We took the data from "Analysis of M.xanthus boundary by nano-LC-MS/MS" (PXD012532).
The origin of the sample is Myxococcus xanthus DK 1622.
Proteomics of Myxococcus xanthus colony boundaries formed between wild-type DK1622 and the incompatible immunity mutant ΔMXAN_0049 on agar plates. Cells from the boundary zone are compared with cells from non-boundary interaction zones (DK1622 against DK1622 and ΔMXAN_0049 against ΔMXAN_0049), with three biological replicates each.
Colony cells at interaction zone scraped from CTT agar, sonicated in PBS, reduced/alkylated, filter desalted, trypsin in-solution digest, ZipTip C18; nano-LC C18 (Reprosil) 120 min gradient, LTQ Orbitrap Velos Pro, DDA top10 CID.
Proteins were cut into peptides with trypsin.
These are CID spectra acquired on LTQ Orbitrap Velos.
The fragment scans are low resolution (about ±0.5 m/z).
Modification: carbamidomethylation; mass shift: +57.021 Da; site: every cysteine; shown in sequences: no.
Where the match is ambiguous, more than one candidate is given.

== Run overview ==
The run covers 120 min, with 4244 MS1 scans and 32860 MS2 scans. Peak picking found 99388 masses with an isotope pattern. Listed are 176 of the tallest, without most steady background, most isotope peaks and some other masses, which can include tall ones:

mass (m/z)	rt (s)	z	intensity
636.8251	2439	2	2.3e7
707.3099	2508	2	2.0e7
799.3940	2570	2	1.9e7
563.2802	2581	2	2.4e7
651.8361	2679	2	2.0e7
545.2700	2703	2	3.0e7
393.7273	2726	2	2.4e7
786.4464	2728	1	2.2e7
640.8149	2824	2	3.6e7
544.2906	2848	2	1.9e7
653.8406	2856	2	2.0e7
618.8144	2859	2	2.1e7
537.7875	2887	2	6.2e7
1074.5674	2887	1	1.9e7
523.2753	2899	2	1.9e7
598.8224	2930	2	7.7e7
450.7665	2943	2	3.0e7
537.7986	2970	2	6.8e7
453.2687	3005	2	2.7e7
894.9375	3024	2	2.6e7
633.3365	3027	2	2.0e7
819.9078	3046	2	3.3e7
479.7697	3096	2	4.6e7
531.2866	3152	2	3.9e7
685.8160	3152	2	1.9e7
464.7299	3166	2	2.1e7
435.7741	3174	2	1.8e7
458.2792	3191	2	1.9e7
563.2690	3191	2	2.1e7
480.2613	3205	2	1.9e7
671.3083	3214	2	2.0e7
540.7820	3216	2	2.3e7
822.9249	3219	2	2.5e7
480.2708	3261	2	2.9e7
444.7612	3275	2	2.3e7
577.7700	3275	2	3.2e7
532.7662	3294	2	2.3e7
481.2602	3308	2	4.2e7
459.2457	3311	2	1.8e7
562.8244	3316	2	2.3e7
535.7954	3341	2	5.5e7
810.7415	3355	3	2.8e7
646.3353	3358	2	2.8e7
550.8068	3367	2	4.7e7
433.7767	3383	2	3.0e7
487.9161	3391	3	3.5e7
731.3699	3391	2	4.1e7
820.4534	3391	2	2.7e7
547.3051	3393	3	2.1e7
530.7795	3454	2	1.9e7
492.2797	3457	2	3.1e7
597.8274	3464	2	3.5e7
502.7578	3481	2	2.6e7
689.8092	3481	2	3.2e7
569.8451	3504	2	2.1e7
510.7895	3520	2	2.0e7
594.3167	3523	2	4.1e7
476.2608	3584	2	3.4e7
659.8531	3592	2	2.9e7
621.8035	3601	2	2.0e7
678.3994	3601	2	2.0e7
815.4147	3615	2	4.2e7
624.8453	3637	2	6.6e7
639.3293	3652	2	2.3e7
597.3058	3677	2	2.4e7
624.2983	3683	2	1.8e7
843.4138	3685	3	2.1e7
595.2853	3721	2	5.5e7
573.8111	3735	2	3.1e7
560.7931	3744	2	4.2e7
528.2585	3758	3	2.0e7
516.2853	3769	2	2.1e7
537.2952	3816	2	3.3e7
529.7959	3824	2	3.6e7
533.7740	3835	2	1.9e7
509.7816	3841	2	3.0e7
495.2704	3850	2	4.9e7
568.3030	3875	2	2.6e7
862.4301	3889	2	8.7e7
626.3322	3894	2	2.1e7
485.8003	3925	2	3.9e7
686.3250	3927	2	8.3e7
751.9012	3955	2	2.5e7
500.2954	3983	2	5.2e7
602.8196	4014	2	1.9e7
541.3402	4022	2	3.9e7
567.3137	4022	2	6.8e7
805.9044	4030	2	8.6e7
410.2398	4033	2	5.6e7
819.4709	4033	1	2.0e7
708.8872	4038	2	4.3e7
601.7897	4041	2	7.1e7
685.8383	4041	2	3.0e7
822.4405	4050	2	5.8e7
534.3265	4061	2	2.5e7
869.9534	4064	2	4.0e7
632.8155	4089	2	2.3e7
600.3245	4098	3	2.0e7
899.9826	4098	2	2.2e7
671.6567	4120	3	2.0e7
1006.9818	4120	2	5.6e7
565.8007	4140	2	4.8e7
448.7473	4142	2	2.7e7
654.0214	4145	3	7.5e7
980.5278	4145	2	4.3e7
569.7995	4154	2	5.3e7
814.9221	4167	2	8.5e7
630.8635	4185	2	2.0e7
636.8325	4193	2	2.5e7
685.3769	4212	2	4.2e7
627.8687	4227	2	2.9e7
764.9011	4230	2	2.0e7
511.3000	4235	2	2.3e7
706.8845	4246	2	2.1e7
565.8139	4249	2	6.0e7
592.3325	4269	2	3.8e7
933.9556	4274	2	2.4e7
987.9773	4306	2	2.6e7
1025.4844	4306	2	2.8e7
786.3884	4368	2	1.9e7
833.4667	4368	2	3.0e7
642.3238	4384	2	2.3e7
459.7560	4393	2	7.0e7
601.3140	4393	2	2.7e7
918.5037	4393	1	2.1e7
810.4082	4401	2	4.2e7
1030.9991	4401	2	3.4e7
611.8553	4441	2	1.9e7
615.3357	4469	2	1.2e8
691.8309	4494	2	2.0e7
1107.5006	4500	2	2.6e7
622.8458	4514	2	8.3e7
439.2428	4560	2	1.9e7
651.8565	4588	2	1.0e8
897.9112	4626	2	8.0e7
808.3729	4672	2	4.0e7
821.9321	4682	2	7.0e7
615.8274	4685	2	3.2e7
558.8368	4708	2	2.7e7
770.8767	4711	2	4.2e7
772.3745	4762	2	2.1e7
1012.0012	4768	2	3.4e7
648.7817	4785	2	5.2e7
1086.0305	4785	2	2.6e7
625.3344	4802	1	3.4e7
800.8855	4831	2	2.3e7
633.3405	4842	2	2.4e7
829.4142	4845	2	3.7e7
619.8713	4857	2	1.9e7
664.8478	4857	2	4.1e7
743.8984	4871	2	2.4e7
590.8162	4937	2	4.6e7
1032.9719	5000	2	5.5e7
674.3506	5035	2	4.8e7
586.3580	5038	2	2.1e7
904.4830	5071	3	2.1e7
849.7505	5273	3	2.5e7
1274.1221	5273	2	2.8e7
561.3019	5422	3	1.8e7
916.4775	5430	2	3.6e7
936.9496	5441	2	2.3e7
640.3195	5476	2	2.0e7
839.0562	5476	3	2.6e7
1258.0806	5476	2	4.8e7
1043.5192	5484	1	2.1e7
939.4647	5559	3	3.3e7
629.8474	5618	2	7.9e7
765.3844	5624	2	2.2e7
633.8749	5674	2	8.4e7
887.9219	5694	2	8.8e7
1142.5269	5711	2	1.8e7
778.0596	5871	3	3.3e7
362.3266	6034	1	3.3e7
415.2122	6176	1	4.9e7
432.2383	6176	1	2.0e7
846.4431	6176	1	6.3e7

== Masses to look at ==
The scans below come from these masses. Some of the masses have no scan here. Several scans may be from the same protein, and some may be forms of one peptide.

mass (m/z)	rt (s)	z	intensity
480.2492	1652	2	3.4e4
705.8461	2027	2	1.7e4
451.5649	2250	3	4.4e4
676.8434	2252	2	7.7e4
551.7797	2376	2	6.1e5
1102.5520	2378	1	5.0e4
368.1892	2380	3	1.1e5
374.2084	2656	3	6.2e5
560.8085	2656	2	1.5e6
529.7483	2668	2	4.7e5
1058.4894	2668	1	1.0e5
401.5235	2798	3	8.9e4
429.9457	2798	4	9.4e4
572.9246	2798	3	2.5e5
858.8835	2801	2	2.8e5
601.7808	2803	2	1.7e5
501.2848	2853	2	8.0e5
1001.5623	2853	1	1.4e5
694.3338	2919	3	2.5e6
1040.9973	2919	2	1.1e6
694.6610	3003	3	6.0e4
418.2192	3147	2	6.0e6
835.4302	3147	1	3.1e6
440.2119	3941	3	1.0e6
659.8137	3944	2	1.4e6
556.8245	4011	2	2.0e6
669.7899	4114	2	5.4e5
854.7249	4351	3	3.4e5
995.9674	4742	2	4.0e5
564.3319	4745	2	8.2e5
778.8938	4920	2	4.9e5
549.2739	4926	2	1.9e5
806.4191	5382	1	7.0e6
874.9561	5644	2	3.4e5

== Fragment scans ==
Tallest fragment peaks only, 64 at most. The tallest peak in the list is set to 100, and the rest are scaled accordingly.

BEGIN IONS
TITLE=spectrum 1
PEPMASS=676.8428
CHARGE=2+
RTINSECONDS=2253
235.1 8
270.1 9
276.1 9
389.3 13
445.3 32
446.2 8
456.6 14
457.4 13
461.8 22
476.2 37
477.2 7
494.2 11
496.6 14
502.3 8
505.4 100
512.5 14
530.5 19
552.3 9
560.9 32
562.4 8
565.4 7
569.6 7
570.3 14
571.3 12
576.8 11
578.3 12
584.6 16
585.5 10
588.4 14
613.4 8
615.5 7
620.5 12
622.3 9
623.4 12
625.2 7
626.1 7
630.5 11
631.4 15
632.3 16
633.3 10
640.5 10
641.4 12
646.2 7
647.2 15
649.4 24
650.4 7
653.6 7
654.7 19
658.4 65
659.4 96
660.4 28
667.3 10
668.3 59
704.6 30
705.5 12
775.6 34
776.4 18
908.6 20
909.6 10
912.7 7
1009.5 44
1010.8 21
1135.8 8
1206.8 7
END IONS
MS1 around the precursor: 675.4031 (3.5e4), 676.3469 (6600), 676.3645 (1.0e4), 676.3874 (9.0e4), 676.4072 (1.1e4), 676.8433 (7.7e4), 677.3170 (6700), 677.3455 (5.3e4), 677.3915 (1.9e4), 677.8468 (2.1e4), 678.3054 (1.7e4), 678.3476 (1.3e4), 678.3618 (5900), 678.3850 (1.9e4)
Peak assignments:
445.3  y5
647.2  y7
704.6  y8
775.6  y9
912.7  y10
1009.5  y11
505.4  y11++
620.5  y13++
578.3  b5
649.4  b6
908.6  b9
1206.8  b13
560.9  y12-H2O++
631.4  b6-H2O
668.3  p-H2O++
446.2  y5 13C
650.4  b6 13C
705.5  y8 13C
776.4  y9 13C
909.6  b9 13C
Top candidate: LTEPHAGSDVGAAK
Match probability: 99%
Source protein: Acyl-CoA dehydrogenase (MXAN_4671, Q1D3D6)

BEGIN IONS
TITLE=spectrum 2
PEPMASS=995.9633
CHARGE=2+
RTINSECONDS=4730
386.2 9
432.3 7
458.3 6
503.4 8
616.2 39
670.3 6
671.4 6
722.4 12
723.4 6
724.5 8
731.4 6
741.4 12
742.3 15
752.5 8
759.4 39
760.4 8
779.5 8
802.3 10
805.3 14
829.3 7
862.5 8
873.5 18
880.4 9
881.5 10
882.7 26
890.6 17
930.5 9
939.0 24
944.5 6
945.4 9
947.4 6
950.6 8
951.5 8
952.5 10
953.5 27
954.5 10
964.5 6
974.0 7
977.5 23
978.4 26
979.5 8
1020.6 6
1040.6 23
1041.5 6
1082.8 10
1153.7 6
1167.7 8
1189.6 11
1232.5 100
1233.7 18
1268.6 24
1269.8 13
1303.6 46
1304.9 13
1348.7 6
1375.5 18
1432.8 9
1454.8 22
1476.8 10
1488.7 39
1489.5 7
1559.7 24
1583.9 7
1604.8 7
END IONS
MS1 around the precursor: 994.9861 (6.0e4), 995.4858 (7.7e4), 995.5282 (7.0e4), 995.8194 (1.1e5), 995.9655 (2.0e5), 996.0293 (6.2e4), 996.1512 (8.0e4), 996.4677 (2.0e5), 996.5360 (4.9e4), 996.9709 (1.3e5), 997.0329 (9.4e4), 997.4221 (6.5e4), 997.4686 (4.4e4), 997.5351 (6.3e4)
Peak assignments:
616.2  y6
802.3  y7
873.5  y8
1232.5  y11
1303.6  y12
1488.7  y14
1559.7  y15
432.3  b4
503.4  b5
759.4  b8
1189.6  b12
1375.5  b13
1432.8  b14
670.3  b7-H2O
741.4  b8-H2O
742.3  b8-NH3
731.4  a8
760.4  b8 13C
1233.7  y11 13C
1489.5  y14 13C
Top candidate: FGQVAGQAPFDAWGPDEAK
Match probability: 90%
Source protein: Acyl-CoA dehydrogenase (MXAN_4671, Q1D3D6)

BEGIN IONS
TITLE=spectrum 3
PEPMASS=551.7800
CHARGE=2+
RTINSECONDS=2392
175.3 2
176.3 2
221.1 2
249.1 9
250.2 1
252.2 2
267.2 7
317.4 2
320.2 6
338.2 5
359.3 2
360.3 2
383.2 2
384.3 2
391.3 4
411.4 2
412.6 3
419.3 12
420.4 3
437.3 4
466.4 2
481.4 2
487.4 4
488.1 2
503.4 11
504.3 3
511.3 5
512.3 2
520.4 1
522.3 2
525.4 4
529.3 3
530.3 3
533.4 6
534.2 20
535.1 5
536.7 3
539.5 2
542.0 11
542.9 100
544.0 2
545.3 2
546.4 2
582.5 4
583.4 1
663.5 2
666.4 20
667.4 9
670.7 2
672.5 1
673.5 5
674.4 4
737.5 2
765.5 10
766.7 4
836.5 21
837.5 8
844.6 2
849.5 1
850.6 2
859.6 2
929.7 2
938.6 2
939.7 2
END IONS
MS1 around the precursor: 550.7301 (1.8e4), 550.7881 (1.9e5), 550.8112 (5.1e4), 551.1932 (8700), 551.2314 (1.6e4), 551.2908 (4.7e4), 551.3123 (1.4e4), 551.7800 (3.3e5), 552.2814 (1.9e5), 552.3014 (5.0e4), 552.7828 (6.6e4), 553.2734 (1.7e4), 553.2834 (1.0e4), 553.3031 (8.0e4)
Peak assignments:
503.4  y5
666.4  y6
765.5  y7
383.2  y7++
836.5  y8
487.4  y9++
267.2  b2
338.2  b3
437.3  b4
249.1  b2-H2O
320.2  b3-H2O
419.3  b4-H2O
938.6  b9-H2O
542.9  p-H2O++
420.4  b4-H2O 13C
504.3  y5 13C
667.4  y6 13C
766.7  y7 13C
837.5  y8 13C
Top candidate: EHAVYGEAVK
Match probability: 99%
Source protein: Acyl-CoA dehydrogenase (MXAN_4671, Q1D3D6)

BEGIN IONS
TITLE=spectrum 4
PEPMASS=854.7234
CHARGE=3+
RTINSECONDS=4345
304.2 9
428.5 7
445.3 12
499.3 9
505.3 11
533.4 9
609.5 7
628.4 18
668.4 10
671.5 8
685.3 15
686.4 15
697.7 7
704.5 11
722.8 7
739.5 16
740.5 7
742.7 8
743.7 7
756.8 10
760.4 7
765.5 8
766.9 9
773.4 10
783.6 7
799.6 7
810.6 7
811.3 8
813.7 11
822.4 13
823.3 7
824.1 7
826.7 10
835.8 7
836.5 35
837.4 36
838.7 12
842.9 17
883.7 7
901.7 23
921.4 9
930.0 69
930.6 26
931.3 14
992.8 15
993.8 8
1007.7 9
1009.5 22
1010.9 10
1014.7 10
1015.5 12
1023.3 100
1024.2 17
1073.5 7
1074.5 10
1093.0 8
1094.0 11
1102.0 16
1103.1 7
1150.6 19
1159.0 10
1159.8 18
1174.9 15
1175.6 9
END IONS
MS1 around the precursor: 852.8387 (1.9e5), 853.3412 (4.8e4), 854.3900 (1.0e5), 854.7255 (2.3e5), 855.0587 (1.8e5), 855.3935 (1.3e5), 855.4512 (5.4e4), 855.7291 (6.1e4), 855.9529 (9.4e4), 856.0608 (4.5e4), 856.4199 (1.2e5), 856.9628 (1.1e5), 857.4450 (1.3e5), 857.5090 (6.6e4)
Peak assignments:
445.3  y5
704.5  y8
1009.5  y11
756.8  y15++
822.4  y16++
901.7  y18++
930.0  y19++
1023.3  y20++
1073.5  y21++
1102.0  y22++
1159.0  y23++
760.4  b7
1093.0  y22-H2O++
685.3  b6-H2O
505.3  y11++ or y15+++
Top candidate: MLNGTWGGTMCLTEPHAGSDVGAAK via the M+1 peak
Match probability: 90%
Source protein: Acyl-CoA dehydrogenase (MXAN_4671, Q1D3D6)

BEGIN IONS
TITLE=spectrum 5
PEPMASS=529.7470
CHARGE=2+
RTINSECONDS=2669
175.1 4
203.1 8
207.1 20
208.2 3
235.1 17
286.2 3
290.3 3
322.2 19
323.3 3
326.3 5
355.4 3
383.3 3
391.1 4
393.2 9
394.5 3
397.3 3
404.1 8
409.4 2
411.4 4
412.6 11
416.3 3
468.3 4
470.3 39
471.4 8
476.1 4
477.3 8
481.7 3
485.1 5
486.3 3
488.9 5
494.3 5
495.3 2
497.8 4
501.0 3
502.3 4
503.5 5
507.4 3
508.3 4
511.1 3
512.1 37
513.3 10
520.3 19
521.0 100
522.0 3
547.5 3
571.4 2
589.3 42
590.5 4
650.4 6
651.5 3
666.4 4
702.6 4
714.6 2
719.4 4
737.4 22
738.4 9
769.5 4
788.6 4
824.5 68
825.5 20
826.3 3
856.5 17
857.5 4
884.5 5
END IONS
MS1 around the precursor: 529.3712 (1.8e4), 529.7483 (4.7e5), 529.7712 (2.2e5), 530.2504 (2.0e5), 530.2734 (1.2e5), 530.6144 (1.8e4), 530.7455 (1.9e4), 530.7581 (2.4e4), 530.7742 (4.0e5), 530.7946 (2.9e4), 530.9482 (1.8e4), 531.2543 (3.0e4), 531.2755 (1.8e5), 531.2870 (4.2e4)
Peak assignments:
175.1  y1
393.2  y3
650.4  y5
737.4  y6
824.5  y7
412.6  y7++
235.1  b2
666.4  b6
884.5  b8
391.1  b4-H2O
520.3  b5-H2O
207.1  a2
856.5  a8
322.2  b3 or y2
521.0  p-H2O++
738.4  y6 13C
825.5  y7 13C
Top candidate: AYSSEQAFR
Match probability: 99%
Source protein: Acyl-CoA dehydrogenase (MXAN_4671, Q1D3D6)

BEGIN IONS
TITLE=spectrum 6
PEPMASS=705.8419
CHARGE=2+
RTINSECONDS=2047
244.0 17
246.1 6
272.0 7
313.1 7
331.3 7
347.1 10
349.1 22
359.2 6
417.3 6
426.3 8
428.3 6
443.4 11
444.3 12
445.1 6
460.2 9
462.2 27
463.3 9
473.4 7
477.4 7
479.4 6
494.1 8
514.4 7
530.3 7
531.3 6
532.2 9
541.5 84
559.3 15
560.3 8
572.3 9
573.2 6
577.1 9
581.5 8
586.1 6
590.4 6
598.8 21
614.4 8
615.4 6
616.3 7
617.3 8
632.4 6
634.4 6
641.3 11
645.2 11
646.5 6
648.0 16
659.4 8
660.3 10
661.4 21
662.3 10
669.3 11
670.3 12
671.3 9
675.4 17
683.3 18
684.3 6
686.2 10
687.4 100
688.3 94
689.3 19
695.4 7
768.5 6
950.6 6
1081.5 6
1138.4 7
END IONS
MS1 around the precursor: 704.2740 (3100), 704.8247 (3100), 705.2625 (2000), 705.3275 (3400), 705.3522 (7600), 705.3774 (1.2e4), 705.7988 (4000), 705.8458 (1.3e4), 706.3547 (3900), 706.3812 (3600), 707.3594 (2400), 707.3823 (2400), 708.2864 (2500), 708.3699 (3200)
Peak assignments:
443.4  y5
444.3  y10++
1081.5  y12
541.5  y12++
577.1  y13++
641.3  y14++
426.3  y5-NH3
950.6  b10-H2O
Top candidate: EEAPPSGAQTPAAGK
Match probability: 60%
Source protein: Lipoprotein, BMP family (MXAN_5711, Q1D0H4), if the peptide is right

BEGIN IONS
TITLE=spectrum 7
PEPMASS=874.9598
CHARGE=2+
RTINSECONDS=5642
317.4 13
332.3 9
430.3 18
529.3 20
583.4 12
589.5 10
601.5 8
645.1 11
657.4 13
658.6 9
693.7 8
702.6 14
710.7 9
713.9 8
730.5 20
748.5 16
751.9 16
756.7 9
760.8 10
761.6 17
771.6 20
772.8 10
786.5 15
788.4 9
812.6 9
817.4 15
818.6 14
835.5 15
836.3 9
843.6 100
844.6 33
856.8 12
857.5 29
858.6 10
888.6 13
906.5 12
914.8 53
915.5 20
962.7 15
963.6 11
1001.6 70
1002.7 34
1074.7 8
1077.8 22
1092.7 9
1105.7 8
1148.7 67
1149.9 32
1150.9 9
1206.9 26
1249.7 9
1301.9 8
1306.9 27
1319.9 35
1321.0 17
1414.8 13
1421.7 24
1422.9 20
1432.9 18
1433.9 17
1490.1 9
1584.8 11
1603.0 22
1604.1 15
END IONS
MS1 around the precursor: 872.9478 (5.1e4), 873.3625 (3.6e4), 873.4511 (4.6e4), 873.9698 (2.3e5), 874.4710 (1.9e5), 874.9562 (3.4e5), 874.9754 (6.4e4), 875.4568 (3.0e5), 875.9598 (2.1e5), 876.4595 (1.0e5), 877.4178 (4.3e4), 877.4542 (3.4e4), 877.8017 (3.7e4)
Peak assignments:
317.4  y3
430.3  y4
529.3  y5
657.4  y6
786.5  y7
843.6  y8
914.8  y9
1001.6  y10
1148.7  y11
1249.7  y12
1306.9  y13
1421.7  y14
601.5  b6
748.5  b7
835.5  b8
906.5  b9
1092.7  b11
1319.9  b13
1432.9  b14
1603.0  b16
583.4  b6-H2O
730.5  b7-H2O
888.6  b9-H2O
1074.7  b11-H2O
1414.8  b14-H2O
1584.8  b16-H2O
817.4  b8-H2O or y16++
836.3  b8 13C
844.6  y8 13C
1002.7  y10 13C
1149.9  y11 13C
1321.0  b13 13C
1422.9  y14 13C
1433.9  b14 13C
1604.1  b16 13C
Top candidate: DLVDGTFSAGEQVLGLK
Match probability: 99%
Source protein: Lipoprotein, BMP family (MXAN_5711, Q1D0H4)

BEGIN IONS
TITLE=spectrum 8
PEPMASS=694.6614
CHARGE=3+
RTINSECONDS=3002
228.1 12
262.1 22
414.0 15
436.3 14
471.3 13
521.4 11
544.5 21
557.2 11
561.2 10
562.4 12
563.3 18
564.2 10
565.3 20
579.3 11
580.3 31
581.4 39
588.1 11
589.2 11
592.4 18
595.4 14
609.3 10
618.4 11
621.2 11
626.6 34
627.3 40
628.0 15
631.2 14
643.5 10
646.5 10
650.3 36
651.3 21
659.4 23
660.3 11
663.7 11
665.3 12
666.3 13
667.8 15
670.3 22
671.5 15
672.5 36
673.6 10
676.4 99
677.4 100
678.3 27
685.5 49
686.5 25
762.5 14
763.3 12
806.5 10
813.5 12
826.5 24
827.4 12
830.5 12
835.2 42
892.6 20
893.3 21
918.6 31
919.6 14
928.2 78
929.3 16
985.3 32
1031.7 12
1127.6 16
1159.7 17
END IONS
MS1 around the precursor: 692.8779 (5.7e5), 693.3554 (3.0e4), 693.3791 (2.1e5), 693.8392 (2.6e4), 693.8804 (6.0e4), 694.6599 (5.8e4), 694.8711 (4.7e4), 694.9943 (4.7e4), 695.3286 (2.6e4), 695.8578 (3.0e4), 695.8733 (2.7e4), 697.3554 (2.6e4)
Peak assignments:
670.3  y6
826.5  y8
626.6  y12++
806.5  y16++
557.2  y17+++
892.6  y18++
928.2  y19++
985.3  y20++
228.1  b2
471.3  b5
830.5  b9
579.3  b12++
414.0  b4 or y8++
595.4  y18+++ or y5-H2O
835.2  y17++ or b18++
827.4  y8 13C
Top candidate: INADGSSGQPN(+0.98)DVGVGSIEHK
Match probability: 75%
Source protein: Acyl-CoA dehydrogenase (MXAN_4671, Q1D3D6), if the peptide is right

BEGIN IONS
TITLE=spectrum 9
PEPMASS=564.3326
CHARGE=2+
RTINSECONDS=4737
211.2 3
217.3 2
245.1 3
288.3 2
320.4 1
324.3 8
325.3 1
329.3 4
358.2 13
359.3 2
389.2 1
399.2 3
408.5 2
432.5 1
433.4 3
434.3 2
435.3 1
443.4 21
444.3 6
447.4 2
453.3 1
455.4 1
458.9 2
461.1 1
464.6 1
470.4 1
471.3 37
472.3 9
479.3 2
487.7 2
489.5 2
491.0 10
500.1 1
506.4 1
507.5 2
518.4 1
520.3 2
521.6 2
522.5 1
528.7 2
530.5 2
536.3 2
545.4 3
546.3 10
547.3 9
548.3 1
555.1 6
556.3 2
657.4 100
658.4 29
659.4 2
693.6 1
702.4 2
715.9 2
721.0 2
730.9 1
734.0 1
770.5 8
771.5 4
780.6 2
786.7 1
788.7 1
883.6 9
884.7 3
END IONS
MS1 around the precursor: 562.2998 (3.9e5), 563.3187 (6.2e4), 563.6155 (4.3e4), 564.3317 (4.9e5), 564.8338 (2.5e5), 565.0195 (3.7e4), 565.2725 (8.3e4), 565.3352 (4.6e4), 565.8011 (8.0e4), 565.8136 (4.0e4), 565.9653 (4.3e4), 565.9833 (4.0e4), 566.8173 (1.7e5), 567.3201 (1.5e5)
Peak assignments:
447.4  y4
657.4  y6
329.3  y6++
770.5  y7
883.6  y8
491.0  y9++
245.1  b2
358.2  b3
471.3  b4
433.4  y8-H2O++
443.4  a4
359.3  b3 13C
472.3  b4 13C
658.4  y6 13C
771.5  y7 13C
884.7  y8 13C
Top candidate: FPLIPLSANR
Match probability: 99%
Source protein: Acyl-CoA dehydrogenase (MXAN_4671, Q1D3D6)

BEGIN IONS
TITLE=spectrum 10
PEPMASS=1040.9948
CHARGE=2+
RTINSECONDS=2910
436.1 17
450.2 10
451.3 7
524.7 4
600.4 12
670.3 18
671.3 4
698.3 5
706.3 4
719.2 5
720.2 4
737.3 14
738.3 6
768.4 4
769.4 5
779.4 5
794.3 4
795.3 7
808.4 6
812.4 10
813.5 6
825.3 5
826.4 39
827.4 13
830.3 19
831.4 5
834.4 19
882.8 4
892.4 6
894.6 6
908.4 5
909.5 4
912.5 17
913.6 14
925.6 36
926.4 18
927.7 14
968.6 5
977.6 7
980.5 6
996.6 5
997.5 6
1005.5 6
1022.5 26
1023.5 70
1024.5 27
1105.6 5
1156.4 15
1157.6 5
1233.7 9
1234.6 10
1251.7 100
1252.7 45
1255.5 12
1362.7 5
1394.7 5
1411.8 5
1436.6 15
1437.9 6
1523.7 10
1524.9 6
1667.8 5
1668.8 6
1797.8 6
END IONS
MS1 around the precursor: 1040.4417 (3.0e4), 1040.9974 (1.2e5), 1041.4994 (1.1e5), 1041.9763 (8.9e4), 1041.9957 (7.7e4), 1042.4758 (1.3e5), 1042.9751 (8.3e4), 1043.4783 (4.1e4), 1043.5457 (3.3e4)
Peak assignments:
670.3  y6
769.4  y7
826.4  y8
925.6  y9
1251.7  y12
1436.6  y14
1523.7  y15
1667.8  y17
834.4  y17++
830.3  b9
1156.4  b12
1255.5  b13
1668.8  b18
1797.8  b19
808.4  y8-H2O
908.4  y9-NH3
1022.5  y10-H2O
1234.6  y12-NH3
1362.7  y13-NH3
825.3  y17-H2O++
812.4  b9-H2O
1394.7  b15-NH3
1023.5  b11-H2O or y10-NH3
671.3  y6 13C
813.5  b9-H2O 13C
827.4  y8 13C
831.4  b9 13C
926.4  y9 13C
1157.6  b12 13C
1252.7  y12 13C
1524.9  y15 13C
Top candidate: INADGSSGQPNDVGVGSIEHK
Match probability: 99%
Source protein: Acyl-CoA dehydrogenase (MXAN_4671, Q1D3D6)

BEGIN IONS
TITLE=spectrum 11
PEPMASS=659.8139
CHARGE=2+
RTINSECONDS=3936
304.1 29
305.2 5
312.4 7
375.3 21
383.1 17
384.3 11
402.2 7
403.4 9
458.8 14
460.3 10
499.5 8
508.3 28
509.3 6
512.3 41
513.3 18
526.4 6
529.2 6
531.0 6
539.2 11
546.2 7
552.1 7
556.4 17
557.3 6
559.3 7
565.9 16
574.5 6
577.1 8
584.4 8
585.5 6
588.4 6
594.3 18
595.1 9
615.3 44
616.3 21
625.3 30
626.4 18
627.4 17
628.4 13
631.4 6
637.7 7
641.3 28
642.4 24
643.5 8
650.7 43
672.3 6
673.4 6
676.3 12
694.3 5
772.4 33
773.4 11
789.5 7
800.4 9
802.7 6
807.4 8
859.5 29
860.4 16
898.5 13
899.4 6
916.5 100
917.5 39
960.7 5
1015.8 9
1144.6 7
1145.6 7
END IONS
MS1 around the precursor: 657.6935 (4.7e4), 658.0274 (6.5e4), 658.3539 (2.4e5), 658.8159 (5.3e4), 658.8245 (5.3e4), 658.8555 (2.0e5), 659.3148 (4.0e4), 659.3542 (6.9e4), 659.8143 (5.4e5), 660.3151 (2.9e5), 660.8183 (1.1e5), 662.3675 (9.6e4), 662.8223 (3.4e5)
Peak assignments:
383.1  y3
512.3  y4
625.3  y5
772.4  y6
859.5  y7
916.5  y8
458.8  y8++
508.3  y9++
565.9  y10++
594.3  y11++
304.1  b3
460.3  b5
694.3  b7
807.4  b8
1144.6  b11
898.5  y8-H2O
529.2  b6-H2O
676.3  b7-H2O
789.5  b8-H2O
375.3  a4
650.7  p-H2O++
513.3  y4 13C
773.4  y6 13C
860.4  y7 13C
917.5  y8 13C
Top candidate: MGDVGSFIEAHR
Match probability: 99%
Source protein: Acyl-CoA dehydrogenase (MXAN_4671, Q1D3D6)

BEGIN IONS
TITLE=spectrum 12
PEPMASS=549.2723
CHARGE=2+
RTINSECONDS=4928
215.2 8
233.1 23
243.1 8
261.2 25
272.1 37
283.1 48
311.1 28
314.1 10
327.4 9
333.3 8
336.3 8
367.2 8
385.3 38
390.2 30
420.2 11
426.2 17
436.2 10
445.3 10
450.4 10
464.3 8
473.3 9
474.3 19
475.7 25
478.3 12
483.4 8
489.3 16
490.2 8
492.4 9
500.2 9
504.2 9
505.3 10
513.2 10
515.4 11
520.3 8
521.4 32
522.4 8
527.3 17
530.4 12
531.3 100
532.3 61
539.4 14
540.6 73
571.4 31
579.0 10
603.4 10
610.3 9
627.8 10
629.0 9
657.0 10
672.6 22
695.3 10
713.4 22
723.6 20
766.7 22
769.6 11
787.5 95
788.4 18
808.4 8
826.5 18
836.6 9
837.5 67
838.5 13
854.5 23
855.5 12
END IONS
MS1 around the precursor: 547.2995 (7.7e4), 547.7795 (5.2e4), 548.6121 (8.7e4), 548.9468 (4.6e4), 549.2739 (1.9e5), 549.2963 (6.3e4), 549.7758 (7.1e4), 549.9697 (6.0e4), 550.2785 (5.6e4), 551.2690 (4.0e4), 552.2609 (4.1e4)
Peak assignments:
272.1  y2
385.3  y3
571.4  y4
787.5  y6
311.1  b2
426.2  b3
527.3  b4
713.4  b5
826.5  b6
695.3  b5-H2O
808.4  b6-H2O
283.1  a2
540.6  p-H2O++
788.4  y6 13C
Top candidate: YFDTWLPR
Match probability: 99%
Source protein: Hydrolase, alpha/beta fold family (MXAN_1375, Q1DCJ1)

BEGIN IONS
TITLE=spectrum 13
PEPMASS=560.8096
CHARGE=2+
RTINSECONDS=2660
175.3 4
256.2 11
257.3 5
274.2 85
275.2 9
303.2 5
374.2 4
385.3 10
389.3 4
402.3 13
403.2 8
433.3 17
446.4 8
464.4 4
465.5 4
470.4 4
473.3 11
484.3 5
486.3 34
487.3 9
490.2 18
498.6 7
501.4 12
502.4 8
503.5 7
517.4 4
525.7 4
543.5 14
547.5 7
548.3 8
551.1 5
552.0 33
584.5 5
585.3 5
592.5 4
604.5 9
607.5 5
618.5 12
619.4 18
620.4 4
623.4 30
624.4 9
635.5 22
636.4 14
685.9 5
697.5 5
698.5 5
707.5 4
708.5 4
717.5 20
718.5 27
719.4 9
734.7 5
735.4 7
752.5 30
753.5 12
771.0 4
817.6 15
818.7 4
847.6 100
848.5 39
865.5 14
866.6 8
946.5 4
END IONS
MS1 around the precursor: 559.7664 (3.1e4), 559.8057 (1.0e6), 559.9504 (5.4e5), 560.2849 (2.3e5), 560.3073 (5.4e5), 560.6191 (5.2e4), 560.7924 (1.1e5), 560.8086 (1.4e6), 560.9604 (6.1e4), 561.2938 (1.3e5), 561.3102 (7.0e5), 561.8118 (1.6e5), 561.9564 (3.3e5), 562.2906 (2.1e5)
Peak assignments:
175.3  y1
274.2  y2
389.3  y3
486.3  y4
623.4  y5
752.5  y6
865.5  y7
433.3  y7++
490.2  y8++
256.2  b3
635.5  b6
847.6  b8
946.5  b9
735.4  y6-NH3
552.0  p-H2O++
487.3  y4 13C
624.4  y5 13C
753.5  y6 13C
848.5  b8 13C
866.6  y7 13C
Top candidate: AAIIEHPDVR
Match probability: 99%
Source protein: Acyl-CoA dehydrogenase (MXAN_4671, Q1D3D6)

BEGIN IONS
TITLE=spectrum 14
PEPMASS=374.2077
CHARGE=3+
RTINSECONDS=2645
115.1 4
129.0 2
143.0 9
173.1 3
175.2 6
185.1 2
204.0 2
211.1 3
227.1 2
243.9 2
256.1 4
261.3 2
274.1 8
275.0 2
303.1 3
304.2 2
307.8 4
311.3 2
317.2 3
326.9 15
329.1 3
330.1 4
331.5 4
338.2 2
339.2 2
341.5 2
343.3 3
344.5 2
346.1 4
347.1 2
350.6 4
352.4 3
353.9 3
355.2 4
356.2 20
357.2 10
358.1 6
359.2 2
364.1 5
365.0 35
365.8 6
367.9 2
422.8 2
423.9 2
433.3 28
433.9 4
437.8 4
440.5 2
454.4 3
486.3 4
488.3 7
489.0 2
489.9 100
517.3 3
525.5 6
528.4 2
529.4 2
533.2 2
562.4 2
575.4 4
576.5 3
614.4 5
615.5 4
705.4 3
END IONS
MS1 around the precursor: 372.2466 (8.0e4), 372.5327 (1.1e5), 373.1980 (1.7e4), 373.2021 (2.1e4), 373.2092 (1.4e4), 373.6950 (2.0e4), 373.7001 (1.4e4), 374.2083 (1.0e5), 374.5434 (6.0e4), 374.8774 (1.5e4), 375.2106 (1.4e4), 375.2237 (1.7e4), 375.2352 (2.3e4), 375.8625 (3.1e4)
The same neutral mass as scan 13, at another charge and at about the same time. Shared peaks include scan 13's y1, y2, y4, y7++ and y8++.
Peak assignments:
175.2  y1
274.1  y2
486.3  y4
433.3  y7++
489.9  y8++
326.9  y8+++
143.0  b2
115.1  a2
Top candidate: AAIIEHPDVR
Match probability: 99%
Source protein: Acyl-CoA dehydrogenase (MXAN_4671, Q1D3D6)

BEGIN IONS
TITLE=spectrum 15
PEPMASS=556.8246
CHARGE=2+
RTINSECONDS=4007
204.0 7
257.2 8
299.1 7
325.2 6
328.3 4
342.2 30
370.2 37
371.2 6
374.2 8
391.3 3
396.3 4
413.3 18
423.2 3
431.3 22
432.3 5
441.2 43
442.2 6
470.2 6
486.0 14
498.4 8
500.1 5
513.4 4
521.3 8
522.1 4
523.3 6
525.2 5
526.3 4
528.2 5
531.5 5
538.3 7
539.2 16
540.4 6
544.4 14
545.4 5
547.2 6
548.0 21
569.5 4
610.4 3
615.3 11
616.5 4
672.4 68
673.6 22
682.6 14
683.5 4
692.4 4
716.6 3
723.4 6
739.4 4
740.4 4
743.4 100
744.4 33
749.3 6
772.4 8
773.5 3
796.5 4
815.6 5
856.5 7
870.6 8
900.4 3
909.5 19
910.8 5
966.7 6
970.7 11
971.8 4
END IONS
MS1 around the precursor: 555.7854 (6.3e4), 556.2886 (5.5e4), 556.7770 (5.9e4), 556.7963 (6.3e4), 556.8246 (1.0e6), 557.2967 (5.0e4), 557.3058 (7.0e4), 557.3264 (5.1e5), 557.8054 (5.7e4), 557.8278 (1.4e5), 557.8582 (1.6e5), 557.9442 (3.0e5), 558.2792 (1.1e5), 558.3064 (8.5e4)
Peak assignments:
374.2  y4
431.3  y5
544.4  y6
615.3  y7
672.4  y8
743.4  y9
856.5  y10
970.7  y12
486.0  y12++
521.3  y13++
257.2  b4
370.2  b5
441.2  b6
498.4  b7
569.5  b8
682.6  b9
739.4  b10
796.5  b11
909.5  b12
966.7  b13
423.2  b6-H2O
342.2  a5
413.3  a6 or y5-H2O
548.0  p-H2O++
371.2  b5 13C
432.3  y5 13C
442.2  b6 13C
545.4  y6 13C
616.5  y7 13C
673.6  y8 13C
683.5  b9 13C
744.4  y9 13C
971.8  y12 13C
Top candidate: AAGGIAGALGGIGK
Match probability: 70%
Not ruled out: AAGGLAGALGGIGK (25%)
I/L variants: identical fragment masses.
Source protein: Uncharacterized protein (MXAN_4835, Q1D2X7)

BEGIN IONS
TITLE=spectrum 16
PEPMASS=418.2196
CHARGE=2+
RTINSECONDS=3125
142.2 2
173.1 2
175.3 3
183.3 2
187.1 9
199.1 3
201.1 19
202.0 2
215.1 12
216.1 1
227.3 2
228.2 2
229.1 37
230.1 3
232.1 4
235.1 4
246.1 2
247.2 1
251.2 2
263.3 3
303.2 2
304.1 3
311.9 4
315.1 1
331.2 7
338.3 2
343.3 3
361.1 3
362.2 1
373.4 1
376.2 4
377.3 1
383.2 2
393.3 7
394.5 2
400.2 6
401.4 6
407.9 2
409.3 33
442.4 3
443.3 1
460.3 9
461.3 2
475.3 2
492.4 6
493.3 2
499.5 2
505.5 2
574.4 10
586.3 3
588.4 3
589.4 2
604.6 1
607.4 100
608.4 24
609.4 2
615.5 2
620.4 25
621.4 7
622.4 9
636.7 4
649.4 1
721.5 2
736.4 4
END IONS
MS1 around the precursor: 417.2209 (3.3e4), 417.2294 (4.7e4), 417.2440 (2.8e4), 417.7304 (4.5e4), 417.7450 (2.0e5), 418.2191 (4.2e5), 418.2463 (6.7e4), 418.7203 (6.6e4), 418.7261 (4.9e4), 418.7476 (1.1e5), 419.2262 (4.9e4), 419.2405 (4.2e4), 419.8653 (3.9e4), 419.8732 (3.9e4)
Peak assignments:
175.3  y1
232.1  y2
331.2  y3
460.3  y4
607.4  y5
304.1  y5++
736.4  y6
229.1  b2
376.2  b3
215.1  y2-NH3
586.3  b5-H2O
201.1  a2
409.3  p-H2O++
377.3  b3 13C
461.3  y4 13C
608.4  y5 13C
Top candidate: VEFEVGR
Match probability: 99%
Source protein: Cold-shock protein CspC (cspC, Q1DEI3)

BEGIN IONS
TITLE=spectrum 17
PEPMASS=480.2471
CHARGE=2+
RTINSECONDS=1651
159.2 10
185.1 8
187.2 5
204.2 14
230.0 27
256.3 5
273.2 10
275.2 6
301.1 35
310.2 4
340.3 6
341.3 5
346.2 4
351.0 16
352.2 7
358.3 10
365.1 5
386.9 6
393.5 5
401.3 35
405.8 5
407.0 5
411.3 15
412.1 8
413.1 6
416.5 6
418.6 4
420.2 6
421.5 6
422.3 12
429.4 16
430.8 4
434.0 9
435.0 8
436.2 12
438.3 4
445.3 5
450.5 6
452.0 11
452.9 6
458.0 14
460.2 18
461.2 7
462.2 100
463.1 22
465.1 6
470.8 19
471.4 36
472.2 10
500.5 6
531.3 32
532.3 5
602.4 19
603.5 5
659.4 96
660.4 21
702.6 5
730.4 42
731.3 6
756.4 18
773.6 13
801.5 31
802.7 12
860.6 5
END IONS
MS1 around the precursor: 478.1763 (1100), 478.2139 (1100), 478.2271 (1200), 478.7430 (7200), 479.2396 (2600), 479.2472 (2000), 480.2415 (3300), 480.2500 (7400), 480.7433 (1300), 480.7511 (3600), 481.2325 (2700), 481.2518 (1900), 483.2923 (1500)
Peak assignments:
204.2  y2
275.2  y3
346.2  y4
460.2  y5
531.3  y6
602.4  y7
659.4  y8
730.4  y9
801.5  y10
401.3  y10++
159.2  b2
230.0  b3
301.1  b4
358.3  b5
429.4  b6
500.5  b7
756.4  b10
187.2  y2-NH3
340.3  b5-H2O
411.3  b6-H2O
273.2  a4
471.4  p-H2O++
461.2  y5 13C
532.3  y6 13C
603.5  y7 13C
660.4  y8 13C
731.3  y9 13C
802.7  y10 13C
Top candidate: SAAAGAANAAGK
Match probability: 99%
Source protein: Uncharacterized protein (MXAN_4835, Q1D2X7)

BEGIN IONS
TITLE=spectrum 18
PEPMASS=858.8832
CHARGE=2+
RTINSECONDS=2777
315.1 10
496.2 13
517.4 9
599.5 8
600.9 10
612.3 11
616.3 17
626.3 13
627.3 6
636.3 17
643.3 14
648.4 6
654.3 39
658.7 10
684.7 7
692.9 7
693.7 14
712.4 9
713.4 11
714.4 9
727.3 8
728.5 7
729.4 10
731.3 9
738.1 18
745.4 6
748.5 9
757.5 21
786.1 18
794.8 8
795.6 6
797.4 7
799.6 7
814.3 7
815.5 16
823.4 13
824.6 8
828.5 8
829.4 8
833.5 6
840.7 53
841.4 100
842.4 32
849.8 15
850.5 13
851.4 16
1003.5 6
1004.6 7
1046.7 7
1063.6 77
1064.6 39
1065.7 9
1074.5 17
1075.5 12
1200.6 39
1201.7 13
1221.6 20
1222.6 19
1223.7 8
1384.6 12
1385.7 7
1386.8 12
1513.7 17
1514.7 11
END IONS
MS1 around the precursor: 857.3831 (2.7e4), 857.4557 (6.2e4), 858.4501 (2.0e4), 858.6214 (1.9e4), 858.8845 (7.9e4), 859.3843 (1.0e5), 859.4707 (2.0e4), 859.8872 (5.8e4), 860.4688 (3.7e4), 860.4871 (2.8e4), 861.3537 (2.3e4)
Peak assignments:
496.2  y4
643.3  y5
714.4  y6
851.4  y7
1063.6  y9
1200.6  y10
600.9  y10++
1386.8  y12
517.4  b6
654.3  b7
1003.5  b10
1074.5  b11
1221.6  b12
1384.6  b13
692.9  b13++
1513.7  b14
757.5  b14++
833.5  y7-H2O
636.3  b7-H2O
626.3  a7 or y5-NH3
849.8  p-H2O++
1064.6  y9 13C
1075.5  b11 13C
1201.7  y10 13C
1222.6  b12 13C
1385.7  b13 13C
1514.7  b14 13C
Top candidate: GSVSADHPDHAFYEGK
Match probability: 99%
Source protein: Acyl-CoA dehydrogenase (MXAN_4671, Q1D3D6)

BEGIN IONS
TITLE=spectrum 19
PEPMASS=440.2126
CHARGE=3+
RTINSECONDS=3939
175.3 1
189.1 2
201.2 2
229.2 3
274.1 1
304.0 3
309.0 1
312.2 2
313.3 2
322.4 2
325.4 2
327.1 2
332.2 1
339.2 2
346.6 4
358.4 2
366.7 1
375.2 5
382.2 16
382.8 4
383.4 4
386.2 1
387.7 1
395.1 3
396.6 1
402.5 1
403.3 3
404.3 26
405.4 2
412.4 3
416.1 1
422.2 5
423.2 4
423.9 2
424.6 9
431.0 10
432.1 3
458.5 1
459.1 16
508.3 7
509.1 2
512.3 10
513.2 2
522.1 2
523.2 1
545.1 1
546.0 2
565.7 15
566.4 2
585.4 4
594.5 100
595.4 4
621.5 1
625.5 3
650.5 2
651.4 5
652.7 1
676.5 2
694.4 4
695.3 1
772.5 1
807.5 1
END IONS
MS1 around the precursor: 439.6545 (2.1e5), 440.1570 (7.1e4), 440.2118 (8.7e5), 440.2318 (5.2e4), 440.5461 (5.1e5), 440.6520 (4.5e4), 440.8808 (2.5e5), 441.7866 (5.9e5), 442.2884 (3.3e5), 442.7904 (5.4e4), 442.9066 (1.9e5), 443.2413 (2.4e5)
The same neutral mass as scan 11, in a different charge state and at about the same time. Shared peaks include that scan's b7, y3, y4, y5, y8++, y9++, y10++ and y11++.
Peak assignments:
312.2  y2
383.4  y3
512.3  y4
625.5  y5
459.1  y8++
508.3  y9++
565.7  y10++
594.5  y11++
304.0  b3
403.3  b4
694.4  b7
404.3  b8++
513.2  y4 13C
695.3  b7 13C
Top candidate: MGDVGSFIEAHR
Match probability: 99%
Source protein: Acyl-CoA dehydrogenase (MXAN_4671, Q1D3D6)

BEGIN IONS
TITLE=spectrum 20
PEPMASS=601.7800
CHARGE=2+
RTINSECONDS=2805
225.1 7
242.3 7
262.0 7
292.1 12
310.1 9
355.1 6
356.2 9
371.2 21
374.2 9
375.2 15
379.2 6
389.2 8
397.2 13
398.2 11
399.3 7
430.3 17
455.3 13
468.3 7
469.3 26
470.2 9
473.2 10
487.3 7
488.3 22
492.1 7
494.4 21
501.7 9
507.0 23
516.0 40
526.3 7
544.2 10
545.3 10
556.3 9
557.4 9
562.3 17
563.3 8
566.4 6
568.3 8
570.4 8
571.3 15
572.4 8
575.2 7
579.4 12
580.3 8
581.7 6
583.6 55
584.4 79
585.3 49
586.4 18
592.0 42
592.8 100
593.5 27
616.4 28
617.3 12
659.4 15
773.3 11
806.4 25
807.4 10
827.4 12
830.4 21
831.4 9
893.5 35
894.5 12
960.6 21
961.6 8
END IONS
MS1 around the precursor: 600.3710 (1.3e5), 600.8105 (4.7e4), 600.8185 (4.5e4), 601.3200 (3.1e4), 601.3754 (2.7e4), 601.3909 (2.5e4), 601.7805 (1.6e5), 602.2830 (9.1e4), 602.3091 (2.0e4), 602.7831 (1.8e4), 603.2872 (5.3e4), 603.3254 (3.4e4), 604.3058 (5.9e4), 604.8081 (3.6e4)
Peak assignments:
430.3  y4
545.3  y5
659.4  y6
806.4  y7
893.5  y8
516.0  y9++
310.1  b3
397.2  b4
544.2  b5
773.3  b7
292.1  b3-H2O
379.2  b4-H2O
526.3  b5-H2O
592.8  p-H2O++
807.4  y7 13C
894.5  y8 13C
Top candidate: GDHSFNDAALR
Match probability: 99%
Source protein: Lipoprotein, BMP family (MXAN_5711, Q1D0H4)

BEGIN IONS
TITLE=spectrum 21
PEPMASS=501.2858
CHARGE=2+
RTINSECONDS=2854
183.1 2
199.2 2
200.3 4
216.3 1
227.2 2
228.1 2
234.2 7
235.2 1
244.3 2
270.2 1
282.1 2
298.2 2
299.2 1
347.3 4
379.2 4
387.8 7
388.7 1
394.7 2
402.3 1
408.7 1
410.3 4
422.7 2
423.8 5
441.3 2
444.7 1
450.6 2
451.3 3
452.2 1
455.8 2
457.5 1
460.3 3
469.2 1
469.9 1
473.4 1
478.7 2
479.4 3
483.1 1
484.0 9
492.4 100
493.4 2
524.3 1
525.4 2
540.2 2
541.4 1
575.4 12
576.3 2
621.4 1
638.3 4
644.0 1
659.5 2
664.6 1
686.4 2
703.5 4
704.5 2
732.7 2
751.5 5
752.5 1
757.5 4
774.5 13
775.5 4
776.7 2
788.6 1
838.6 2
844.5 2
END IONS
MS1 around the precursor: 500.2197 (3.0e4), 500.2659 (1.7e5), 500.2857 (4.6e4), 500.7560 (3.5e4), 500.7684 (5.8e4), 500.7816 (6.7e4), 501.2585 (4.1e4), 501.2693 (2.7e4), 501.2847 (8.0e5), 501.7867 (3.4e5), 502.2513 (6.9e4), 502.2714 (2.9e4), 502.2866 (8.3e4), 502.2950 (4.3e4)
Peak assignments:
234.2  y2
347.3  y3
460.3  y4
575.4  y5
703.5  y6
774.5  y7
387.8  y7++
228.1  b2
686.4  y6-NH3
757.5  y7-NH3
410.3  b4-NH3
751.5  b7-NH3
200.3  a2
492.4  p-H2O++
576.3  y5 13C
704.5  y6 13C
752.5  b7-NH3 13C
775.5  y7 13C
Top candidate: QVAQDLISK
Match probability: 99%
Source protein: Lipoprotein, BMP family (MXAN_5711, Q1D0H4)

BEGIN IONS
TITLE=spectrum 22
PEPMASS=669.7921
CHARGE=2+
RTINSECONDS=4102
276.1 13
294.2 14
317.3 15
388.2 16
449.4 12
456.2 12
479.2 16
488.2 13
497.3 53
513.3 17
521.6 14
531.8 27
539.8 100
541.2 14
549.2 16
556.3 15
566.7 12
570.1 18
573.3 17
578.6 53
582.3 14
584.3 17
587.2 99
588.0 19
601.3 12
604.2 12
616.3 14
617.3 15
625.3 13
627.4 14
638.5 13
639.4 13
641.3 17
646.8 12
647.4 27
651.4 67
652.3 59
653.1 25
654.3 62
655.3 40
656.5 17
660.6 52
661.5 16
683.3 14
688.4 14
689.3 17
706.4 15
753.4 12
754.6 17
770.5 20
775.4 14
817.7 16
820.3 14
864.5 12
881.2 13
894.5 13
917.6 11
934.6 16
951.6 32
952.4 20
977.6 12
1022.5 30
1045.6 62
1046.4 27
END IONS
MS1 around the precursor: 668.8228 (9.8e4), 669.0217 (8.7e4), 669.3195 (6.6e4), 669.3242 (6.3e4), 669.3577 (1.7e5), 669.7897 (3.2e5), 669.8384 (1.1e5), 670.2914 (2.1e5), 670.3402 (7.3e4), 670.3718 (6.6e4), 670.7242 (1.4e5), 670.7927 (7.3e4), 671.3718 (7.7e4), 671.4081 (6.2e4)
Peak assignments:
294.2  y2
706.4  y5
894.5  y7
951.6  y8
1022.5  y9
317.3  b3
388.2  b4
770.5  b8
917.6  b9
1045.6  b10
688.4  y5-H2O
616.3  b7-NH3
753.4  b8-NH3
660.6  p-H2O++
952.4  y8 13C
Top candidate: MGQAGGMHFQQF
Match probability: 99%
Source protein: Acyl-CoA dehydrogenase (MXAN_4671, Q1D3D6)

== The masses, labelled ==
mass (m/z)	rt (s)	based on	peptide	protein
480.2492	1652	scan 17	SAAAGAANAAGK	Uncharacterized protein (Q1D2X7)
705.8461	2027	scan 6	EEAPPSGAQTPAAGK (uncertain)	Lipoprotein, BMP family (Q1D0H4), if the peptide is right
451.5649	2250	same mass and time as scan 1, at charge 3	LTEPHAGSDVGAAK	Acyl-CoA dehydrogenase (Q1D3D6)
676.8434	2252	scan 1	LTEPHAGSDVGAAK	Acyl-CoA dehydrogenase (Q1D3D6)
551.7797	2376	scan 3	EHAVYGEAVK	Acyl-CoA dehydrogenase (Q1D3D6)
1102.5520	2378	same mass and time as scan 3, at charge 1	EHAVYGEAVK	Acyl-CoA dehydrogenase (Q1D3D6)
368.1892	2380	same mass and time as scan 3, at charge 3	EHAVYGEAVK	Acyl-CoA dehydrogenase (Q1D3D6)
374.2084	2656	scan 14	AAIIEHPDVR	Acyl-CoA dehydrogenase (Q1D3D6)
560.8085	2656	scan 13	AAIIEHPDVR	Acyl-CoA dehydrogenase (Q1D3D6)
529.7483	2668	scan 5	AYSSEQAFR	Acyl-CoA dehydrogenase (Q1D3D6)
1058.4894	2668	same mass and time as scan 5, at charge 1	AYSSEQAFR	Acyl-CoA dehydrogenase (Q1D3D6)
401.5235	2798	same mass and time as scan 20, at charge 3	GDHSFNDAALR	Lipoprotein, BMP family (Q1D0H4)
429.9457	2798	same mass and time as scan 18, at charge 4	GSVSADHPDHAFYEGK	Acyl-CoA dehydrogenase (Q1D3D6)
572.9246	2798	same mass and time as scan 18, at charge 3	GSVSADHPDHAFYEGK	Acyl-CoA dehydrogenase (Q1D3D6)
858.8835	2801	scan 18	GSVSADHPDHAFYEGK	Acyl-CoA dehydrogenase (Q1D3D6)
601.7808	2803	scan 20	GDHSFNDAALR	Lipoprotein, BMP family (Q1D0H4)
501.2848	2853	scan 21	QVAQDLISK	Lipoprotein, BMP family (Q1D0H4)
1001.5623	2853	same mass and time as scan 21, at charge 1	QVAQDLISK	Lipoprotein, BMP family (Q1D0H4)
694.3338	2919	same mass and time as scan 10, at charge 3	INADGSSGQPNDVGVGSIEHK	Acyl-CoA dehydrogenase (Q1D3D6)
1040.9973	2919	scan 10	INADGSSGQPNDVGVGSIEHK	Acyl-CoA dehydrogenase (Q1D3D6)
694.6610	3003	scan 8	INADGSSGQPN(+0.98)DVGVGSIEHK (uncertain)	Acyl-CoA dehydrogenase (Q1D3D6), if the peptide is right
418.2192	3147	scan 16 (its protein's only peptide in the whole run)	VEFEVGR	cspC (rests on one peptide)
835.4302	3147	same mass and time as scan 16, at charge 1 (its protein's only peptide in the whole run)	VEFEVGR	cspC (rests on one peptide)
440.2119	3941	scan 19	MGDVGSFIEAHR	Acyl-CoA dehydrogenase (Q1D3D6)
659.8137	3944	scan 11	MGDVGSFIEAHR	Acyl-CoA dehydrogenase (Q1D3D6)
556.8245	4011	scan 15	AAGGIAGALGGIGK (I or L uncertain)	Uncharacterized protein (Q1D2X7)
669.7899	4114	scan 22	MGQAGGMHFQQF	Acyl-CoA dehydrogenase (Q1D3D6)
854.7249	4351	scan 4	MLNGTWGGTMCLTEPHAGSDVGAAK via the M+1 peak	Acyl-CoA dehydrogenase (Q1D3D6)
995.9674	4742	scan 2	FGQVAGQAPFDAWGPDEAK	Acyl-CoA dehydrogenase (Q1D3D6)
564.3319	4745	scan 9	FPLIPLSANR	Acyl-CoA dehydrogenase (Q1D3D6)
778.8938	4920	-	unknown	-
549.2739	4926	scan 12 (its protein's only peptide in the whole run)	YFDTWLPR	Hydrolase, alpha/beta fold family (Q1DCJ1) (rests on one peptide)
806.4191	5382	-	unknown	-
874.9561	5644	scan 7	DLVDGTFSAGEQVLGLK	Lipoprotein, BMP family (Q1D0H4)

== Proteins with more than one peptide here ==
- Scans 1, 2, 3, 4, 5, 9, 10, 11, 13, 14, 18, 19 and 22: 11 peptides of Acyl-CoA dehydrogenase (MXAN_4671, Q1D3D6). These scans cover residues 25-43, 157-181, 240-260, 345-354, 408-416, 465-498, 524-533 and 559-574 of its 614 residues. Scan 8 may belong here too.
- Scans 7, 20 and 21: 3 peptides of Lipoprotein, BMP family (MXAN_5711, Q1D0H4). These scans cover residues 54-64, 255-263 and 328-344 of its 396 residues. Scan 6 may belong here too.
- Scans 15 and 17: 2 peptides of Uncharacterized protein (MXAN_4835, Q1D2X7). These scans cover residues 24-49 of its 188 residues.